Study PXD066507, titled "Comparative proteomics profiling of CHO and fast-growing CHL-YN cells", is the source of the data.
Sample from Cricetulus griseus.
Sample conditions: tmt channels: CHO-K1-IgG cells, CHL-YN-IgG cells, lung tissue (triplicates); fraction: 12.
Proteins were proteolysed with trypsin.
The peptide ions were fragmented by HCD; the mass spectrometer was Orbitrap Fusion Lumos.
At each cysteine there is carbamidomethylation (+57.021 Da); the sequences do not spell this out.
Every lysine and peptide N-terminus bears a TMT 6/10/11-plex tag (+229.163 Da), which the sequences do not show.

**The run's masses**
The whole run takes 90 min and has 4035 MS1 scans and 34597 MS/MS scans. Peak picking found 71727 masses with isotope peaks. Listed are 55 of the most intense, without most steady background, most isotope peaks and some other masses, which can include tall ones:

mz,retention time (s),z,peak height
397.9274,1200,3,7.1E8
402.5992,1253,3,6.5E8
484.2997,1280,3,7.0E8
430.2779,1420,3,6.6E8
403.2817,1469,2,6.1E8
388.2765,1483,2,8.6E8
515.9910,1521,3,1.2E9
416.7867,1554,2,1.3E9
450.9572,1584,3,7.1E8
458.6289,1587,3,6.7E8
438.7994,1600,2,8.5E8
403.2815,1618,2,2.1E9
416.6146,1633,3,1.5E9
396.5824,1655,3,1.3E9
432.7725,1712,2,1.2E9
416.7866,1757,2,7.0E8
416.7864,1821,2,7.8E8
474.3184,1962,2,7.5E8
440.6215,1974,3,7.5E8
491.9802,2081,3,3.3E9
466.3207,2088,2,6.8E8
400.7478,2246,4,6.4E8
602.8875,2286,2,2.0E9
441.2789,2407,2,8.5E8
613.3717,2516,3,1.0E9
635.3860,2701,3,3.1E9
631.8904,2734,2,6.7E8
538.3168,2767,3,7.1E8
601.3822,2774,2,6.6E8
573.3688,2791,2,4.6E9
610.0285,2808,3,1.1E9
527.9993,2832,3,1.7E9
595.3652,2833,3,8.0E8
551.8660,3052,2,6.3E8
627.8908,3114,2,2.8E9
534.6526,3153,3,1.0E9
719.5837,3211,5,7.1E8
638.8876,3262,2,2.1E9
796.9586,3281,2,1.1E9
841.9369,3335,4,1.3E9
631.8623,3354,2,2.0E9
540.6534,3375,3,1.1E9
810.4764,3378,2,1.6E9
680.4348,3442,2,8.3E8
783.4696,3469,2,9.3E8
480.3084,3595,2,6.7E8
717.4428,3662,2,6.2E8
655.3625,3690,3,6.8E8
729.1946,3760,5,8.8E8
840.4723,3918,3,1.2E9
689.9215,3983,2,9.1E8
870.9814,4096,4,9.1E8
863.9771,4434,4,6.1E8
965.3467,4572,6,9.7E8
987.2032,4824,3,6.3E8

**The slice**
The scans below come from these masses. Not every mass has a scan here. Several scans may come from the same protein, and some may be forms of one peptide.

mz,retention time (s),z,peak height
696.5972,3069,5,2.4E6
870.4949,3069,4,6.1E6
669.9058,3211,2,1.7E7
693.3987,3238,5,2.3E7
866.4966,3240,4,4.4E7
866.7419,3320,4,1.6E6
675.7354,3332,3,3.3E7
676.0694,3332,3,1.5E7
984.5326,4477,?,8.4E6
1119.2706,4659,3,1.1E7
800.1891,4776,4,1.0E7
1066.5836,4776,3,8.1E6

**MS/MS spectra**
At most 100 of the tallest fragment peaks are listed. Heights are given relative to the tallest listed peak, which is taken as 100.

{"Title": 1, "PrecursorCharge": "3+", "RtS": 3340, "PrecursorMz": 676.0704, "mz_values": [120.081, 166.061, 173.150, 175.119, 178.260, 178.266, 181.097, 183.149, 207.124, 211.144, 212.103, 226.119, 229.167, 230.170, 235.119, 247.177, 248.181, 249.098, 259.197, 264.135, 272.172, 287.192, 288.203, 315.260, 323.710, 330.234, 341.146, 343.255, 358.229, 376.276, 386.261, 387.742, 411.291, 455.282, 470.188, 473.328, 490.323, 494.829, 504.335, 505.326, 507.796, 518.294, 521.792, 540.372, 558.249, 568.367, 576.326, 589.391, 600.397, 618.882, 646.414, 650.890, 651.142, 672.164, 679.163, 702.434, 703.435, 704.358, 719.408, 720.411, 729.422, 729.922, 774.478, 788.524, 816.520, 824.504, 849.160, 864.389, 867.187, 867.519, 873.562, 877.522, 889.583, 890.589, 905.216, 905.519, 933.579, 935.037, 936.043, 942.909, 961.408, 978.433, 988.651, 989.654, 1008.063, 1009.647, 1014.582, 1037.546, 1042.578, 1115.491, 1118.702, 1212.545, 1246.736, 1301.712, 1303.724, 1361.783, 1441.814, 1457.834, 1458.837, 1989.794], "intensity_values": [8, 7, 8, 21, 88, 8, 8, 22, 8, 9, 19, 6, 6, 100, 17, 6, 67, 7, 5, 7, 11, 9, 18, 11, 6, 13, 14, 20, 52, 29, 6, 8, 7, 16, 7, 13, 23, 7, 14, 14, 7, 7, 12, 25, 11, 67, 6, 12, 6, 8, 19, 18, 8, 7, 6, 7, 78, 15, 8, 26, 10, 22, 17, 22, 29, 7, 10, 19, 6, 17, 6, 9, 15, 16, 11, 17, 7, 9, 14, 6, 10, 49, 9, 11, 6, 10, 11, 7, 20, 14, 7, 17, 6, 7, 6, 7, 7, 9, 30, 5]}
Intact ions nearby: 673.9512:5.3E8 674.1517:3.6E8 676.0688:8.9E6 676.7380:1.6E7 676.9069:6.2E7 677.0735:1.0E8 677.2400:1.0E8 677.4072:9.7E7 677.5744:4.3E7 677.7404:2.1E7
Peak annotations:
230.170: whole tag
568.367: b4
358.229: b2
1458.837: y10 13C
720.411: y10-18^2+
540.372: a4
729.922: y10^2+ 13C
175.119: y1
455.282: b3
890.589: y5 13C
889.583: y5
330.234: a2
272.172: y2
989.654: y6 13C
729.422: y10^2+
988.651: y6
287.192: b1
1457.834: y10
877.522: b12^2+
120.081: immonium F
494.829: y6^2+
1037.546: b8
1246.736: y8
259.197: a1
Proposed peptide: GAPIPNEEVFIKPR via the M+1 peak
ID confidence: 99%
From: Murinoglobulin-1-like isoform X2 (LOC100760619, A0A9J7H7Y7)

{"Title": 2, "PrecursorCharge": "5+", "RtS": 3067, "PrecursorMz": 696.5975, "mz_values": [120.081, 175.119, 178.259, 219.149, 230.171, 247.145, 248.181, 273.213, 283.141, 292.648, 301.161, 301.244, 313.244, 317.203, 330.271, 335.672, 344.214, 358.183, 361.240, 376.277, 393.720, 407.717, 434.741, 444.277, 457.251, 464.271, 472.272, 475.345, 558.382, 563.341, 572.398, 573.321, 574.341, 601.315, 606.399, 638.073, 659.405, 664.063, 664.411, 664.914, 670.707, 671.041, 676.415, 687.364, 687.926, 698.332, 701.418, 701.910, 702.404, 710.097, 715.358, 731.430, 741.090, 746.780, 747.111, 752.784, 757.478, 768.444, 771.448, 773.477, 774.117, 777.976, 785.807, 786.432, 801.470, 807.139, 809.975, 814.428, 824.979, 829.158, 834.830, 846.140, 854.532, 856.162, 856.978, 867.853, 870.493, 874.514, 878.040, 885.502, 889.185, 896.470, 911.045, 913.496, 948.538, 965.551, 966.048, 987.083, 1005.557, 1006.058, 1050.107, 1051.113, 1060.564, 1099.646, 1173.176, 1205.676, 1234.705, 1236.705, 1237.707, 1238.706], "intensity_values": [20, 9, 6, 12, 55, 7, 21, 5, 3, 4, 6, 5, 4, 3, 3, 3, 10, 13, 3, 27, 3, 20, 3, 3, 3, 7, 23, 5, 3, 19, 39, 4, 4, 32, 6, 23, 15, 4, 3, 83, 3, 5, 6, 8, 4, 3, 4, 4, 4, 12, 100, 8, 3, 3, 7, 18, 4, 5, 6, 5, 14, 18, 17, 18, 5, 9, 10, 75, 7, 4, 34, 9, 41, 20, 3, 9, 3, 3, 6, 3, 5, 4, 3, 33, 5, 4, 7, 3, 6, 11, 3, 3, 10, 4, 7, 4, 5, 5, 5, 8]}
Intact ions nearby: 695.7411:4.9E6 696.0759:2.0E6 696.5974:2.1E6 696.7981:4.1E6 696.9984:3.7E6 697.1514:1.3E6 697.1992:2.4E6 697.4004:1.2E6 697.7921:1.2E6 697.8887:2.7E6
Peak annotations:
715.358: b4
814.428: b5
230.171: whole tag
854.532: y6
572.398: y3
913.496: b6
601.315: b3
376.277: y1
472.272: b2
856.162: y16^3+
120.081: immonium F
777.976: y10-64^2+
786.432: a5
659.405: y11^3+
774.117: y14^3+
219.149: int VF-28
809.975: y10^2+
1060.564: b7
344.214: b1
807.139: y15^3+
731.430: y13^3+
687.364: a4
247.145: int VF
606.399: y7^2+
889.185: y17^3+
475.345: y2
702.404: int QTDK
574.341: int TDK
687.926: y8^2+
757.478: y5
573.321: a3
896.470: b6-17
283.141: int PGQ
885.502: a6
870.493: prec^4+
698.332: b4-17
444.277: a2
Proposed peptide: NQENVVFVQTDKPM(ox)YKPGQPVK
ID confidence: 99%
From: Murinoglobulin-1-like isoform X2 (LOC100760619, A0A9J7H7Y7)

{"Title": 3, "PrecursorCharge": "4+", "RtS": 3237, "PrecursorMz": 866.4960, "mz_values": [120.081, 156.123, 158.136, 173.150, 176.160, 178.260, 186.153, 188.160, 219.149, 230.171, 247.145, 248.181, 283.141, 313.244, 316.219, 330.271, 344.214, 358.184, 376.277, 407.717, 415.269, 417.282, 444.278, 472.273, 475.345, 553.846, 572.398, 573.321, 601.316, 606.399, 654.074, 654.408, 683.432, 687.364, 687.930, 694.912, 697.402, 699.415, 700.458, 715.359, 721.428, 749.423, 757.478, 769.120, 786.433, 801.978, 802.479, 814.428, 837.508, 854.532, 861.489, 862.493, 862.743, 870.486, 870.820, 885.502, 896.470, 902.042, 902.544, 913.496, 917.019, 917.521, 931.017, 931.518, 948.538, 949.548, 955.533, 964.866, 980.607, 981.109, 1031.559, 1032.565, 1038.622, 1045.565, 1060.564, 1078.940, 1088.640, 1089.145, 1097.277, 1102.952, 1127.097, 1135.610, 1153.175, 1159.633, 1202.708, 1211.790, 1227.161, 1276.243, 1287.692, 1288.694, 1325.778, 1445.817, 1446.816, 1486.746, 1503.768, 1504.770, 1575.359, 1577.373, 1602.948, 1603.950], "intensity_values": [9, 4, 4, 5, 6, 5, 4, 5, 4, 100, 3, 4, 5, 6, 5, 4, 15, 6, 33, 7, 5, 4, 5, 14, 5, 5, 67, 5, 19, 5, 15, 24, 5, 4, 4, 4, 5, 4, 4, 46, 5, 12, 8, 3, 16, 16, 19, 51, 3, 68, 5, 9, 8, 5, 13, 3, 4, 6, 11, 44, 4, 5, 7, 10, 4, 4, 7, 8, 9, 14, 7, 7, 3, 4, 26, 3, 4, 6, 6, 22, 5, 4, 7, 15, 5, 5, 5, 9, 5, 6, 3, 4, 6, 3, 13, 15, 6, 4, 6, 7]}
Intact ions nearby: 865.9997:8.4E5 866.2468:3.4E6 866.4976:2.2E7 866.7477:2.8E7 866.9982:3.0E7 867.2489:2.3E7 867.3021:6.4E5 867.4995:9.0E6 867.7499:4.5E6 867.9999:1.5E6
Relative to scan 2, the neutral mass is about 16.00 Da lighter. Recurring here: scan 2's b7, y1, y2, y3, y5, y6, y7^2+ and y8^2+. Moved by the same mass, divided by the ion's charge: scan 2's y10^2+ to 801.978, y11^3+ to 654.074.
Peak annotations:
230.171: whole tag
854.532: y6
572.398: y3
814.428: b5
715.359: b4
913.496: b6
376.277: y1
1060.564: b7
654.408: y11^3+ 13C
802.479: y10^2+ 13C
601.316: b3
801.978: y10^2+
786.433: a5
344.214: b1
1504.770: b11 13C
1159.633: b8
654.074: y11^3+
981.109: y11^2+ 13C
472.273: b2
1503.768: b11
870.820: b16^3+ 13C
749.423: int KPMY
931.518: b12^2+ 13C
120.081: immonium F
980.607: y11^2+
757.478: y5
931.017: b12^2+
1032.565: a7
1603.950: y10 13C
1089.145: y13^2+ 13C
1602.948: y10
1288.694: b9 13C
573.321: a3
606.399: y7^2+
283.141: int PGQ
444.278: a2
1287.692: b9
316.219: a1
683.432: y4-17
475.345: y2
1211.790: y7
870.486: b16^3+
219.149: int VF-28
687.930: y8^2+
700.458: y4
687.364: a4
896.470: b6-17
1088.640: y13^2+
885.502: a6
1486.746: b11-17
837.508: y6-17
247.145: int VF
Proposed peptide: NQENVVFVQTDKPMYKPGQPVK
ID confidence: 99%
From: Murinoglobulin-1-like isoform X2 (LOC100760619, A0A9J7H7Y7)

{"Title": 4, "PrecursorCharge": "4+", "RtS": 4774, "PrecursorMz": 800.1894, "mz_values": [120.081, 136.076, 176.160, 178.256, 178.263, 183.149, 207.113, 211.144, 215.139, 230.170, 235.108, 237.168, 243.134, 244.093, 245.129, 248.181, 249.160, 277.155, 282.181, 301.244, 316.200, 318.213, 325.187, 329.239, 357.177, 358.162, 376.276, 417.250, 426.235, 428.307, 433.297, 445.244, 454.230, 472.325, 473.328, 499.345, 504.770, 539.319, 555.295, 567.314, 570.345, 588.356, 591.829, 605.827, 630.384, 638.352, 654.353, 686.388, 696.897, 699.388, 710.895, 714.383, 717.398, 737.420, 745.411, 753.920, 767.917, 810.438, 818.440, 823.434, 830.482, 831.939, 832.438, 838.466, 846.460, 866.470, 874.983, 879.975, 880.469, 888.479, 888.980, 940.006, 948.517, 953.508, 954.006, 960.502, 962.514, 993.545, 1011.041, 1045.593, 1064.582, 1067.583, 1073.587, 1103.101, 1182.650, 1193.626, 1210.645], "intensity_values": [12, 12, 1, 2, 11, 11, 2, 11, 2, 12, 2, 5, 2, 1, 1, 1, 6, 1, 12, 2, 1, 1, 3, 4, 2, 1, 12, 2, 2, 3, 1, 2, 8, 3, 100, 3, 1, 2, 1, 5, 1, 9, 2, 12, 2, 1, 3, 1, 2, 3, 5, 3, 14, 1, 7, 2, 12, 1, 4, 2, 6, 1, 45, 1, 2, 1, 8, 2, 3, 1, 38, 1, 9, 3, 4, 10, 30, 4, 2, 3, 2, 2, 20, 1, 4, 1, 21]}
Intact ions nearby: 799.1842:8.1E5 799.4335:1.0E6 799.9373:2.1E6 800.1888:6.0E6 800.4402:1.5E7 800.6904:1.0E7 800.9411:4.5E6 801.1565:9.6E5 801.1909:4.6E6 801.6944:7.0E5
Peak annotations:
473.328: y2
832.438: b13^2+
888.980: b14^2+
962.514: b15^2+
1210.645: b9
1073.587: b8
717.398: y4
605.827: b9^2+
120.081: immonium F
136.076: immonium Y
376.276: y1
282.181: int PLA
230.170: whole tag
767.917: b12^2+
211.144: int PL
183.149: int PL-28
960.502: b7
588.356: y3
454.230: int PLNE
745.411: b5
830.482: y5
249.160: int YI-28
710.895: b11^2+
237.168: y2^2+
567.314: int PLNEL
1182.650: a9
818.440: y19^3+
993.545: y6
329.239: b1
954.006: b15-17^2+
499.345: b3
428.307: b2
880.469: b14-17^2+
325.187: int PLN
714.383: int PLNELF
953.508: b15-18^2+
654.353: b10^2+
699.388: y4-18
1045.593: a8
846.460: b6
630.384: b4
235.108: int AY
1067.583: b17^2+
243.134: int EL
301.244: a1
1064.582: y7
879.975: b14-18^2+
357.177: int LNE
207.113: int AY-28
1011.041: b16^2+
215.139: int EL-28
445.244: int PLAY
823.434: b13-18^2+
277.155: int YI
1103.101: b18^2+
358.162: int IED
244.093: int NE
570.345: y3-18
245.129: int FP
1193.626: b9-17
Proposed peptide: VVAMDTNLHPLNELFPLAYIEDPK
ID confidence: 99%
From: Murinoglobulin-1-like isoform X2 (LOC100760619, A0A9J7H7Y7)

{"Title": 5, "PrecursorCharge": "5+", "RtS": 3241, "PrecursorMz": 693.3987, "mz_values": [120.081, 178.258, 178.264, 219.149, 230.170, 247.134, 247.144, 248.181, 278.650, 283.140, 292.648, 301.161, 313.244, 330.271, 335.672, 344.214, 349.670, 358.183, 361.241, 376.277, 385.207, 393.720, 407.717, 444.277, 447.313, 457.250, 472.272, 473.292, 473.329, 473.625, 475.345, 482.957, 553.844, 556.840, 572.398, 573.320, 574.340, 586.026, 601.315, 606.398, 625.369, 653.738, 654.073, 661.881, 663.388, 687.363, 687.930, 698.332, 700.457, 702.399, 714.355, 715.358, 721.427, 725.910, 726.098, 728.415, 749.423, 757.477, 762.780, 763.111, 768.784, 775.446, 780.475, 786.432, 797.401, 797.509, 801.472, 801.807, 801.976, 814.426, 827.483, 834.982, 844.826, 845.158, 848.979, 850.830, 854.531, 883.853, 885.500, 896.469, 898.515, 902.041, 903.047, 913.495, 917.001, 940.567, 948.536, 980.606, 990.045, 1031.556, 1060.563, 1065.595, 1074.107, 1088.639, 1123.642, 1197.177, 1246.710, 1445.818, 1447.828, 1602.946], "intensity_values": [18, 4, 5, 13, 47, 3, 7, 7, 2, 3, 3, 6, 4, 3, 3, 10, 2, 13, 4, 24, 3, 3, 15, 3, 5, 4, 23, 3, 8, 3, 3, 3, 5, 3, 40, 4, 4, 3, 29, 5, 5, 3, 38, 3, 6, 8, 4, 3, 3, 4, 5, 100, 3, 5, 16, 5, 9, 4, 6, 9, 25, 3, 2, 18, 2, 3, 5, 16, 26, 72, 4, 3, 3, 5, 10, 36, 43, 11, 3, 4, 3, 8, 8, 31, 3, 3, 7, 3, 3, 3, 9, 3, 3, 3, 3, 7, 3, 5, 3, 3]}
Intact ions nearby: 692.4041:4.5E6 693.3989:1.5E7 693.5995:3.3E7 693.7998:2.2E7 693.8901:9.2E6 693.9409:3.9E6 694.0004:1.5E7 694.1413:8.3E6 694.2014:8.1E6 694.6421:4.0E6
The same neutral mass as scan 3, in a different charge state and at about the same time. Shared peaks include that scan's y6, y7^2+, y8^2+, y10, y10^2+, y11^2+, y11^3+ and y13^2+.
Peak annotations:
715.358: b4
814.426: b5
230.170: whole tag
854.531: y6
572.398: y3
654.073: y11^3+
850.830: y16^3+
913.495: b6
601.315: b3
801.976: y10^2+
768.784: y14^3+
376.277: y1
472.272: b2
786.432: a5
120.081: immonium F
801.807: y15^3+
726.098: y13^3+
219.149: int VF-28
883.853: y17^3+
344.214: b1
1060.563: b7
749.423: int KPMY
687.363: a4
247.144: int VF
606.398: y7^2+
702.399: int QTDK
896.469: b6-17
573.320: a3
574.340: int TDK
757.477: y5
687.930: y8^2+
1088.639: y13^2+
444.277: a2
475.345: y2
473.292: int DK
700.457: y4
885.500: a6
980.606: y11^2+
283.140: int PGQ
698.332: b4-17
1602.946: y10
797.401: b5-17
Proposed peptide: NQENVVFVQTDKPMYKPGQPVK
ID confidence: 99%
From: Murinoglobulin-1-like isoform X2 (LOC100760619, A0A9J7H7Y7)

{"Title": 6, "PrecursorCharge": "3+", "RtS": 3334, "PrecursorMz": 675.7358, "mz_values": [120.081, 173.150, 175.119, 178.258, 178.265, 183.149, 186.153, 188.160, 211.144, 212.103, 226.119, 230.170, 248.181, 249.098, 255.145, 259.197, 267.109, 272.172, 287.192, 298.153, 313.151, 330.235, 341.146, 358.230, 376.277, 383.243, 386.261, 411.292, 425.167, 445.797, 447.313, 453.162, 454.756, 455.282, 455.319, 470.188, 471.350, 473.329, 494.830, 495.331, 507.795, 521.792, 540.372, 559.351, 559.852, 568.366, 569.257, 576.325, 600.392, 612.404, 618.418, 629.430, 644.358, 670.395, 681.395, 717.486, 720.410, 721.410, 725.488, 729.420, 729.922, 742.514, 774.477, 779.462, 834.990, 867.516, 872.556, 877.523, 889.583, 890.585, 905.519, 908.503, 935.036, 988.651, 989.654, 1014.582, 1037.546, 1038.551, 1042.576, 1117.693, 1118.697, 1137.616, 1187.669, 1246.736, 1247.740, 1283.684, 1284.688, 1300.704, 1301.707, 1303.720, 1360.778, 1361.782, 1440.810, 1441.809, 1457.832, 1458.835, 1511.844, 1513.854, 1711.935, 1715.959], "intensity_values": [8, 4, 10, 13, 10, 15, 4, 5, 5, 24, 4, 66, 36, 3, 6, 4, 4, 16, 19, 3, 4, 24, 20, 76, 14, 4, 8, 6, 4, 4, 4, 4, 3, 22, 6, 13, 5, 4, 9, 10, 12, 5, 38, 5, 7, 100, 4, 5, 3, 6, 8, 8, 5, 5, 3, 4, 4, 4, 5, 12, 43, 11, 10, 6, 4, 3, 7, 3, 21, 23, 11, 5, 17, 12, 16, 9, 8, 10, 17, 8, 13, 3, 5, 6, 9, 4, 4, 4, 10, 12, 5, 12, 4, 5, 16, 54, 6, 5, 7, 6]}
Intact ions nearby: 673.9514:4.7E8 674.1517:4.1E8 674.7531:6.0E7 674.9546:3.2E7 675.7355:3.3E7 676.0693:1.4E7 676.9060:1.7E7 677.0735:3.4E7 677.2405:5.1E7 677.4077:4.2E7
Peak annotations:
568.366: b4
358.230: b2
230.170: whole tag
540.372: a4
330.235: a2
890.585: y5 13C
455.282: b3
889.583: y5
341.146: int PNE
287.192: b1
272.172: y2
1457.832: y10
470.188: int PNEE
729.420: y10^2+
988.651: y6
742.514: y4
1038.551: b8 13C
495.331: y6^2+ 13C
175.119: y1
494.830: y6^2+
629.430: y3
1117.693: y7
1037.546: b8
618.418: int FIK
120.081: immonium F
559.852: y7^2+ 13C
872.556: y5-17
612.404: y3-17
779.462: b6
255.145: y2-17
1246.736: y8
1360.778: y9
908.503: b7
1441.809: y10-17 13C
559.351: y7^2+
725.488: y4-17
569.257: int PNEEV
259.197: a1
1284.688: b10 13C
720.410: y10-18^2+
1283.684: b10
717.486: int VFIK
1440.810: y10-17
877.523: b12^2+
Proposed peptide: GAPIPNEEVFIKPR
ID confidence: 99%
From: Murinoglobulin-1-like isoform X2 (LOC100760619, A0A9J7H7Y7)

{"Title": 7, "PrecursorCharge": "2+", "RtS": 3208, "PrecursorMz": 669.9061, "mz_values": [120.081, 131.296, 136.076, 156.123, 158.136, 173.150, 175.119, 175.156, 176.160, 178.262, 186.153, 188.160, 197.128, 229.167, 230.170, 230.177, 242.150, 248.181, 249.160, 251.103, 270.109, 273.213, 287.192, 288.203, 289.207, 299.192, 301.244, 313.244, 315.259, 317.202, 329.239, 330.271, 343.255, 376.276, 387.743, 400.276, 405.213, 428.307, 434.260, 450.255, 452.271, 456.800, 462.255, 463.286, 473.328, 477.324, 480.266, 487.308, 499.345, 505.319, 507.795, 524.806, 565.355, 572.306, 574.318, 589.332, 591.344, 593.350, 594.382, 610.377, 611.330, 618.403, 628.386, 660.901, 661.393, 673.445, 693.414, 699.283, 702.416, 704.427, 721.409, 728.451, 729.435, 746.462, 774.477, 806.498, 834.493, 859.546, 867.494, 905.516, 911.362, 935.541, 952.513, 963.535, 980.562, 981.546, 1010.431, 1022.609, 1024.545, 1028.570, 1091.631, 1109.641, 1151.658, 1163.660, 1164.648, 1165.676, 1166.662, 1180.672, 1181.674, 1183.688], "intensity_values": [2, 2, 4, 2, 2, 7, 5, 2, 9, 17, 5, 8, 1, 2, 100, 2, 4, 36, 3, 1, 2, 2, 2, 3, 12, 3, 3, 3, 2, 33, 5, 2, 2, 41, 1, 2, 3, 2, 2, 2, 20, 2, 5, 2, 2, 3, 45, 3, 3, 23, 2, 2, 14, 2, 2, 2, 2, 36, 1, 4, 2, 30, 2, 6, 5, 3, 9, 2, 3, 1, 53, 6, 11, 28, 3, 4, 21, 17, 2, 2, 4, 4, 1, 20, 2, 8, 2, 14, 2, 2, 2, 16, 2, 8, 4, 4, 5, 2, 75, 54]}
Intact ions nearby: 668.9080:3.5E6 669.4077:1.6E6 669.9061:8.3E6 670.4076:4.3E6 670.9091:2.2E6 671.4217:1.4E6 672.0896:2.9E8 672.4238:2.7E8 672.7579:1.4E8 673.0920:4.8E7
Peak annotations:
230.170: whole tag
721.409: b4
480.266: b2
376.276: y1
593.350: b3
317.202: b1
618.403: y3
746.462: y4
505.319: y2
834.493: b5
963.535: b6
452.271: a2
859.546: y5
565.355: a3
1022.609: y6
289.207: a1
729.435: y4-17
693.414: a4
728.451: y4-18
660.901: prec-18^2+
661.393: prec-17^2+
462.255: b2-18
136.076: immonium Y
806.498: a5
935.541: a6
242.150: int IQ
487.308: y2-18
405.213: int YIQ
Proposed peptide: SYIQLEK
ID confidence: 99%
From: Murinoglobulin-1-like isoform X2 (LOC100760619, A0A9J7H7Y7)

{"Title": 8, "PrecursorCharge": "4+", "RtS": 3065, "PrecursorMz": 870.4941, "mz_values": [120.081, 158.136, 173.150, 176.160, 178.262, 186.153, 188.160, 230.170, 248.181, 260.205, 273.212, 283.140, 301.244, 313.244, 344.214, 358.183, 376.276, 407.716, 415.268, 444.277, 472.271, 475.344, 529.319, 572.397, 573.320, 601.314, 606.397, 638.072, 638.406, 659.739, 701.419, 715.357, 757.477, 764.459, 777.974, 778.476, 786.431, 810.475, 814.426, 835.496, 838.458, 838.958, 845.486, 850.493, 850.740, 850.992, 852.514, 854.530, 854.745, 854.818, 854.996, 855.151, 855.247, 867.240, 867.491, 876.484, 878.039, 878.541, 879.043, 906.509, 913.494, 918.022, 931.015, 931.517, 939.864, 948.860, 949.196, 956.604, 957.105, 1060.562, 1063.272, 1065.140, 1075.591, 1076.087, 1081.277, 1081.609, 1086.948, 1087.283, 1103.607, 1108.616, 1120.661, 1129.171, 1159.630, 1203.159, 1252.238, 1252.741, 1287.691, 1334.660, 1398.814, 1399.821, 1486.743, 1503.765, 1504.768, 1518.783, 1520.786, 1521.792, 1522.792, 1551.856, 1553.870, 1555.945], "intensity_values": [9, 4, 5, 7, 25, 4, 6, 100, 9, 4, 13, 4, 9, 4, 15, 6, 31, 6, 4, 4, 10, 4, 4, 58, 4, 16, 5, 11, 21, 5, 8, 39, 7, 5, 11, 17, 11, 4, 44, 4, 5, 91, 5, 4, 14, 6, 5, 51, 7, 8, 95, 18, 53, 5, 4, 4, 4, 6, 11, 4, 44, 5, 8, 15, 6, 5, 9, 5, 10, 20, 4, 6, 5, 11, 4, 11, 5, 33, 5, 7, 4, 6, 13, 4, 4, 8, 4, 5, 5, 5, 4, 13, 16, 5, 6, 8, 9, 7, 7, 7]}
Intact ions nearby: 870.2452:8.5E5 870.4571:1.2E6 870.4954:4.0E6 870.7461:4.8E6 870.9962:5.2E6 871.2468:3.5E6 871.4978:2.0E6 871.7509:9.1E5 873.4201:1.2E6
Same neutral mass as scan 2, at another charge and at about the same time. Shared peaks include scan 2's b6, b7, y1, y2, y3, y5, y6 and y7^2+.
Peak annotations:
230.170: whole tag
572.397: y3
854.530: y6
814.426: b5
913.494: b6
715.357: b4
376.276: y1
1060.562: b7
601.314: b3
1504.768: b11 13C
344.214: b1
931.517: b12^2+ 13C
1503.765: b11
1159.630: b8
786.431: a5
472.271: b2
120.081: immonium F
931.015: b12^2+
757.477: y5
606.397: y7^2+
475.344: y2
444.277: a2
1287.691: b9
573.320: a3
283.140: int PGQ
1486.743: b11-17
Proposed peptide: NQENVVFVQTDKPM(ox)YKPGQPVK
ID confidence: 99%
From: Murinoglobulin-1-like isoform X2 (LOC100760619, A0A9J7H7Y7)

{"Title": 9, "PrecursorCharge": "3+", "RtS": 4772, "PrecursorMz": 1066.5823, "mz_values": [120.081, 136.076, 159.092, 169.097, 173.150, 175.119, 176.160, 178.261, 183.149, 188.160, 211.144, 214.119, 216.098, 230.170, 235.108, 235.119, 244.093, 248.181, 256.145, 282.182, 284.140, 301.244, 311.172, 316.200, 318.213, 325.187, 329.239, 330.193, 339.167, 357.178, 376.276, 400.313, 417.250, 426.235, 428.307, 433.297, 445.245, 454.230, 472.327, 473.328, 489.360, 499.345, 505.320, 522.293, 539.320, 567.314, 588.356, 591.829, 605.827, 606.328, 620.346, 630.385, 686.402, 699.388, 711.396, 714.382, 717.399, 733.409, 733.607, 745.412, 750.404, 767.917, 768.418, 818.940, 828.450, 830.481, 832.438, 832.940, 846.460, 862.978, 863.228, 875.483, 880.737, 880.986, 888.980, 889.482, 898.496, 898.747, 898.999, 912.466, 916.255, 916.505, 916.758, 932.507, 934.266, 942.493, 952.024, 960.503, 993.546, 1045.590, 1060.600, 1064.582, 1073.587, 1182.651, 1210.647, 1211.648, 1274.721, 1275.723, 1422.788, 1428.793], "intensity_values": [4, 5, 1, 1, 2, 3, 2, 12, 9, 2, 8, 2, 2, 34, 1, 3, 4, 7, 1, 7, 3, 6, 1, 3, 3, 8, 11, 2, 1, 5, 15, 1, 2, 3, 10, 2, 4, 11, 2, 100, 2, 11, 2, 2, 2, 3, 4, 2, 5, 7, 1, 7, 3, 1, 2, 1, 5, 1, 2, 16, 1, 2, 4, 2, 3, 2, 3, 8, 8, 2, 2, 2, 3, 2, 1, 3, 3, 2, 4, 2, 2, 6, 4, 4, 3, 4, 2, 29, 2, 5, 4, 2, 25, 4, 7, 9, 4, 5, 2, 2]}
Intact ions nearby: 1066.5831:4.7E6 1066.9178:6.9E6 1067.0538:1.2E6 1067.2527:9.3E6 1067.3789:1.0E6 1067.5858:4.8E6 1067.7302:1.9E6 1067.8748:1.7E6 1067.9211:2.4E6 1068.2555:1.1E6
Same neutral mass as scan 4, in a different charge state and at about the same time. The peaks in common include that scan's b14^2+, y1, y2, y3, y4, y5, y6 and y7.
Peak annotations:
473.328: y2
230.170: whole tag
960.503: b7
1073.587: b8
745.412: b5
376.276: y1
454.230: int PLNE
329.239: b1
499.345: b3
428.307: b2
183.149: int PL-28
1211.648: b9 13C
325.187: int PLN
211.144: int PL
846.460: b6
630.385: b4
282.182: int PLA
1210.647: b9
606.328: b9^2+ 13C
301.244: a1
605.827: b9^2+
1275.723: y9 13C
357.178: int LNE
136.076: immonium Y
1045.590: a8
717.399: y4
1274.721: y9
244.093: int NE
932.507: a7
942.493: b7-18
1182.651: a9
588.356: y3
120.081: immonium F
445.245: int PLAY
567.314: int PLNEL
832.438: b13^2+
235.119: int HP
889.482: y13^2+
828.450: b6-18
830.481: y5
1064.582: y7
993.546: y6
216.098: int TN
767.917: b12^2+
711.396: y10^2+
714.382: int PLNELF
235.108: int AY
699.388: y4-18
339.167: int LNE-18
888.980: b14^2+
400.313: a2
Proposed peptide: VVAMDTNLHPLNELFPLAYIEDPK
ID confidence: 99%
From: Murinoglobulin-1-like isoform X2 (LOC100760619, A0A9J7H7Y7)

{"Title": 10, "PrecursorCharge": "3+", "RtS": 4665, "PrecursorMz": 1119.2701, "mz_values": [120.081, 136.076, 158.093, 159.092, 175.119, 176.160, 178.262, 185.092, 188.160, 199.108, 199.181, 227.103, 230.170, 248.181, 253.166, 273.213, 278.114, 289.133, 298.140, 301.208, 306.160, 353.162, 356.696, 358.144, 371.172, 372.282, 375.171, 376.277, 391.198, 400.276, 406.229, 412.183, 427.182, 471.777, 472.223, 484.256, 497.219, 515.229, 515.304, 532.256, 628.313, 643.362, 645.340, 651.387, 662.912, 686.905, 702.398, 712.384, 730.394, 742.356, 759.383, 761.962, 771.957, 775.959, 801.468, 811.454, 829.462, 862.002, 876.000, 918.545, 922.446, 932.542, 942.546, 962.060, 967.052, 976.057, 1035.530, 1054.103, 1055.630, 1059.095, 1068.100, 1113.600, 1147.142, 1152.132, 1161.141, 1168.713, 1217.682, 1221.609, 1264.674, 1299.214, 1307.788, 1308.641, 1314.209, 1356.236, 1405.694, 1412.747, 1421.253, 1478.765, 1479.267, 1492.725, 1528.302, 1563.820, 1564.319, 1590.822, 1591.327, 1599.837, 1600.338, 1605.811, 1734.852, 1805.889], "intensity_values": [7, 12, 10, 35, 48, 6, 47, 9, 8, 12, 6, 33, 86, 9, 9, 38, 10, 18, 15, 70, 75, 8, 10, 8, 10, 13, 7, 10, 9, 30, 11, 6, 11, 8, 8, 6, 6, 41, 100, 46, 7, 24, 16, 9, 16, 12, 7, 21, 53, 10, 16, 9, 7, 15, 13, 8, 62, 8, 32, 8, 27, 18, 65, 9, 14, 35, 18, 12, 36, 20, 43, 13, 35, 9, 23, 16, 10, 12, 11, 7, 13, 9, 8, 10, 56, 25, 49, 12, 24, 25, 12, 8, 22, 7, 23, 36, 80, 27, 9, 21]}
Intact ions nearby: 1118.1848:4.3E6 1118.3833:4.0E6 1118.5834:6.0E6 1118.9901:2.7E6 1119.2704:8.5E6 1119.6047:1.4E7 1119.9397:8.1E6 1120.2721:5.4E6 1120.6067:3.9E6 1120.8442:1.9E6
Peak annotations:
515.304: b3
230.170: whole tag
306.160: y2
301.208: b1
942.546: b7
829.462: b6
1405.694: y11
730.394: b5
1421.253: y24^2+
175.119: y1
532.256: y4
1068.100: b18^2+
515.229: y4-17
273.213: a1
1055.630: b8
159.092: immonium W
976.057: b16^2+
227.103: int PE
876.000: b14^2+
400.276: b2
1605.811: y13
922.446: y7
1492.725: y12
1412.747: y24-17^2+
643.362: b4
1479.267: y25^2+ 13C
1161.141: b19^2+
1805.889: y15
712.384: b5-18
1059.095: b18-18^2+
932.542: b15^2+
289.133: y2-17
1035.530: y8
645.340: y5
1168.713: b9
759.383: y6
662.912: b10^2+
298.140: int PEA
775.959: b12^2+
967.052: b16-18^2+
1113.600: prec-17^3+
801.468: a6
372.282: a2
1307.788: b10-17
199.108: int PE-28
136.076: immonium Y
1221.609: y9
1478.765: y25^2+
1528.302: y26^2+
427.182: int PEAE
278.114: int YN
371.172: int PSW
1217.682: b20^2+
1356.236: b22^2+
742.356: y6-17
158.093: y1-17
185.092: int SP
1734.852: y14
1308.641: y10
391.198: int IYN
1152.132: b19-18^2+
353.162: int PSW-18
811.454: b6-18
358.144: int PEM
1299.214: b21^2+
702.398: a5
628.313: y5-17
484.256: int PSWI
Proposed peptide: AVDQSVLLLRPEAELSPSWIYNLPEMR
ID confidence: 99%
From: Murinoglobulin-1-like isoform X2 (LOC100760619, A0A9J7H7Y7)

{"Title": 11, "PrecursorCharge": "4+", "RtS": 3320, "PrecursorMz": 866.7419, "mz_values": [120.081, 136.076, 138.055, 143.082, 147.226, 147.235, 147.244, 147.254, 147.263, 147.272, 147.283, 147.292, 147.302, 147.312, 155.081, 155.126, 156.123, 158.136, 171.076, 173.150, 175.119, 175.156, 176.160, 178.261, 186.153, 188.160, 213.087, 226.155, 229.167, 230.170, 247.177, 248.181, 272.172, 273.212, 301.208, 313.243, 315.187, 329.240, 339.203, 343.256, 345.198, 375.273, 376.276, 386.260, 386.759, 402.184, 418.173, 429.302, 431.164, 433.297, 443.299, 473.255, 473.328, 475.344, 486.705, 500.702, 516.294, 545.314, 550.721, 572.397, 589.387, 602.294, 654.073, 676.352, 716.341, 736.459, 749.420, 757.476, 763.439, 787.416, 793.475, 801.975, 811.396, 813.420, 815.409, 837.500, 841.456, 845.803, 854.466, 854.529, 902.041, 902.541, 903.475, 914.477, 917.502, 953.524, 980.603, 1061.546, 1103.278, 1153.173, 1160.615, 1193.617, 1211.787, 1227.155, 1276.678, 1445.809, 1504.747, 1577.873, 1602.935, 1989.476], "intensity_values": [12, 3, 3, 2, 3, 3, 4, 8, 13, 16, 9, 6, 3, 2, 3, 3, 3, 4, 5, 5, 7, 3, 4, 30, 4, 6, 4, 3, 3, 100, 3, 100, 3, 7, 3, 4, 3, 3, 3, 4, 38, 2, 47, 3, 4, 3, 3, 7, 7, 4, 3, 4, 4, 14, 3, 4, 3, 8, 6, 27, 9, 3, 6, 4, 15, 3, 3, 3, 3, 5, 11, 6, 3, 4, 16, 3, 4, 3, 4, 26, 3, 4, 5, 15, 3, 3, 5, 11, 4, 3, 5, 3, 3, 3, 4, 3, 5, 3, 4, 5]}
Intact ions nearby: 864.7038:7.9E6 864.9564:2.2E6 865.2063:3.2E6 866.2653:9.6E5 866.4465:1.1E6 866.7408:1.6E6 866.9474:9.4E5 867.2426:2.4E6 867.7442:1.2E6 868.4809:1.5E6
Relative to scan 5, the neutral mass is about 0.98 Da heavier. Recurring here: that scan's y2, y3, y5, y6, y10, y10^2+, y11^2+ and y11^3+. Shifted by that mass: scan 5's b1 to 345.198, b2 to 473.255, b3 to 602.294, b4 to 716.341, b5 to 815.409.
Peak annotations:
230.170: whole tag
376.276: y1
345.198: b1
572.397: y3
854.529: y6
815.409: b5
914.477: b6
716.341: b4
475.344: y2
120.081: immonium F
1061.546: b7
654.073: y11^3+
801.975: y10^2+
1160.615: b8
980.603: y11^2+
787.416: a5
1504.747: b11
473.255: b2
1602.935: y10
136.076: immonium Y
757.476: y5
749.420: int KPMY
837.500: y6-17
1211.787: y7
602.294: b3
Proposed peptide: N(deam)QENVVFVQTDKPMYKPGQPVK
ID confidence: 99%
From: Murinoglobulin-1-like isoform X2 (LOC100760619, A0A9J7H7Y7)

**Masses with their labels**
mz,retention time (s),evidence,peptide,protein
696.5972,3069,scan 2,NQENVVFVQTDKPM(ox)YKPGQPVK,Murinoglobulin-1-like isoform X2 (A0A9J7H7Y7)
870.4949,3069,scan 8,NQENVVFVQTDKPM(ox)YKPGQPVK,Murinoglobulin-1-like isoform X2 (A0A9J7H7Y7)
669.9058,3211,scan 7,SYIQLEK,Murinoglobulin-1-like isoform X2 (A0A9J7H7Y7)
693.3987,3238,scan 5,NQENVVFVQTDKPMYKPGQPVK,Murinoglobulin-1-like isoform X2 (A0A9J7H7Y7)
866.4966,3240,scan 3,NQENVVFVQTDKPMYKPGQPVK,Murinoglobulin-1-like isoform X2 (A0A9J7H7Y7)
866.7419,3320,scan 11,N(deam)QENVVFVQTDKPMYKPGQPVK,Murinoglobulin-1-like isoform X2 (A0A9J7H7Y7)
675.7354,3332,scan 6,GAPIPNEEVFIKPR,Murinoglobulin-1-like isoform X2 (A0A9J7H7Y7)
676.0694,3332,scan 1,GAPIPNEEVFIKPR via the M+1 peak,Murinoglobulin-1-like isoform X2 (A0A9J7H7Y7)
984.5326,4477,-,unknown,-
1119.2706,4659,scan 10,AVDQSVLLLRPEAELSPSWIYNLPEMR,Murinoglobulin-1-like isoform X2 (A0A9J7H7Y7)
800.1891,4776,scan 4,VVAMDTNLHPLNELFPLAYIEDPK,Murinoglobulin-1-like isoform X2 (A0A9J7H7Y7)
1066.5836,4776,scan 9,VVAMDTNLHPLNELFPLAYIEDPK,Murinoglobulin-1-like isoform X2 (A0A9J7H7Y7)

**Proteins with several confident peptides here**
- Scans 1, 2, 3, 4, 5, 6, 7, 8, 9, 10 and 11: 5 peptides of Murinoglobulin-1-like isoform X2 (LOC100760619, A0A9J7H7Y7). These scans cover residues 124-145, 148-171, 373-386, 453-459 and 597-623 of its 1502 residues.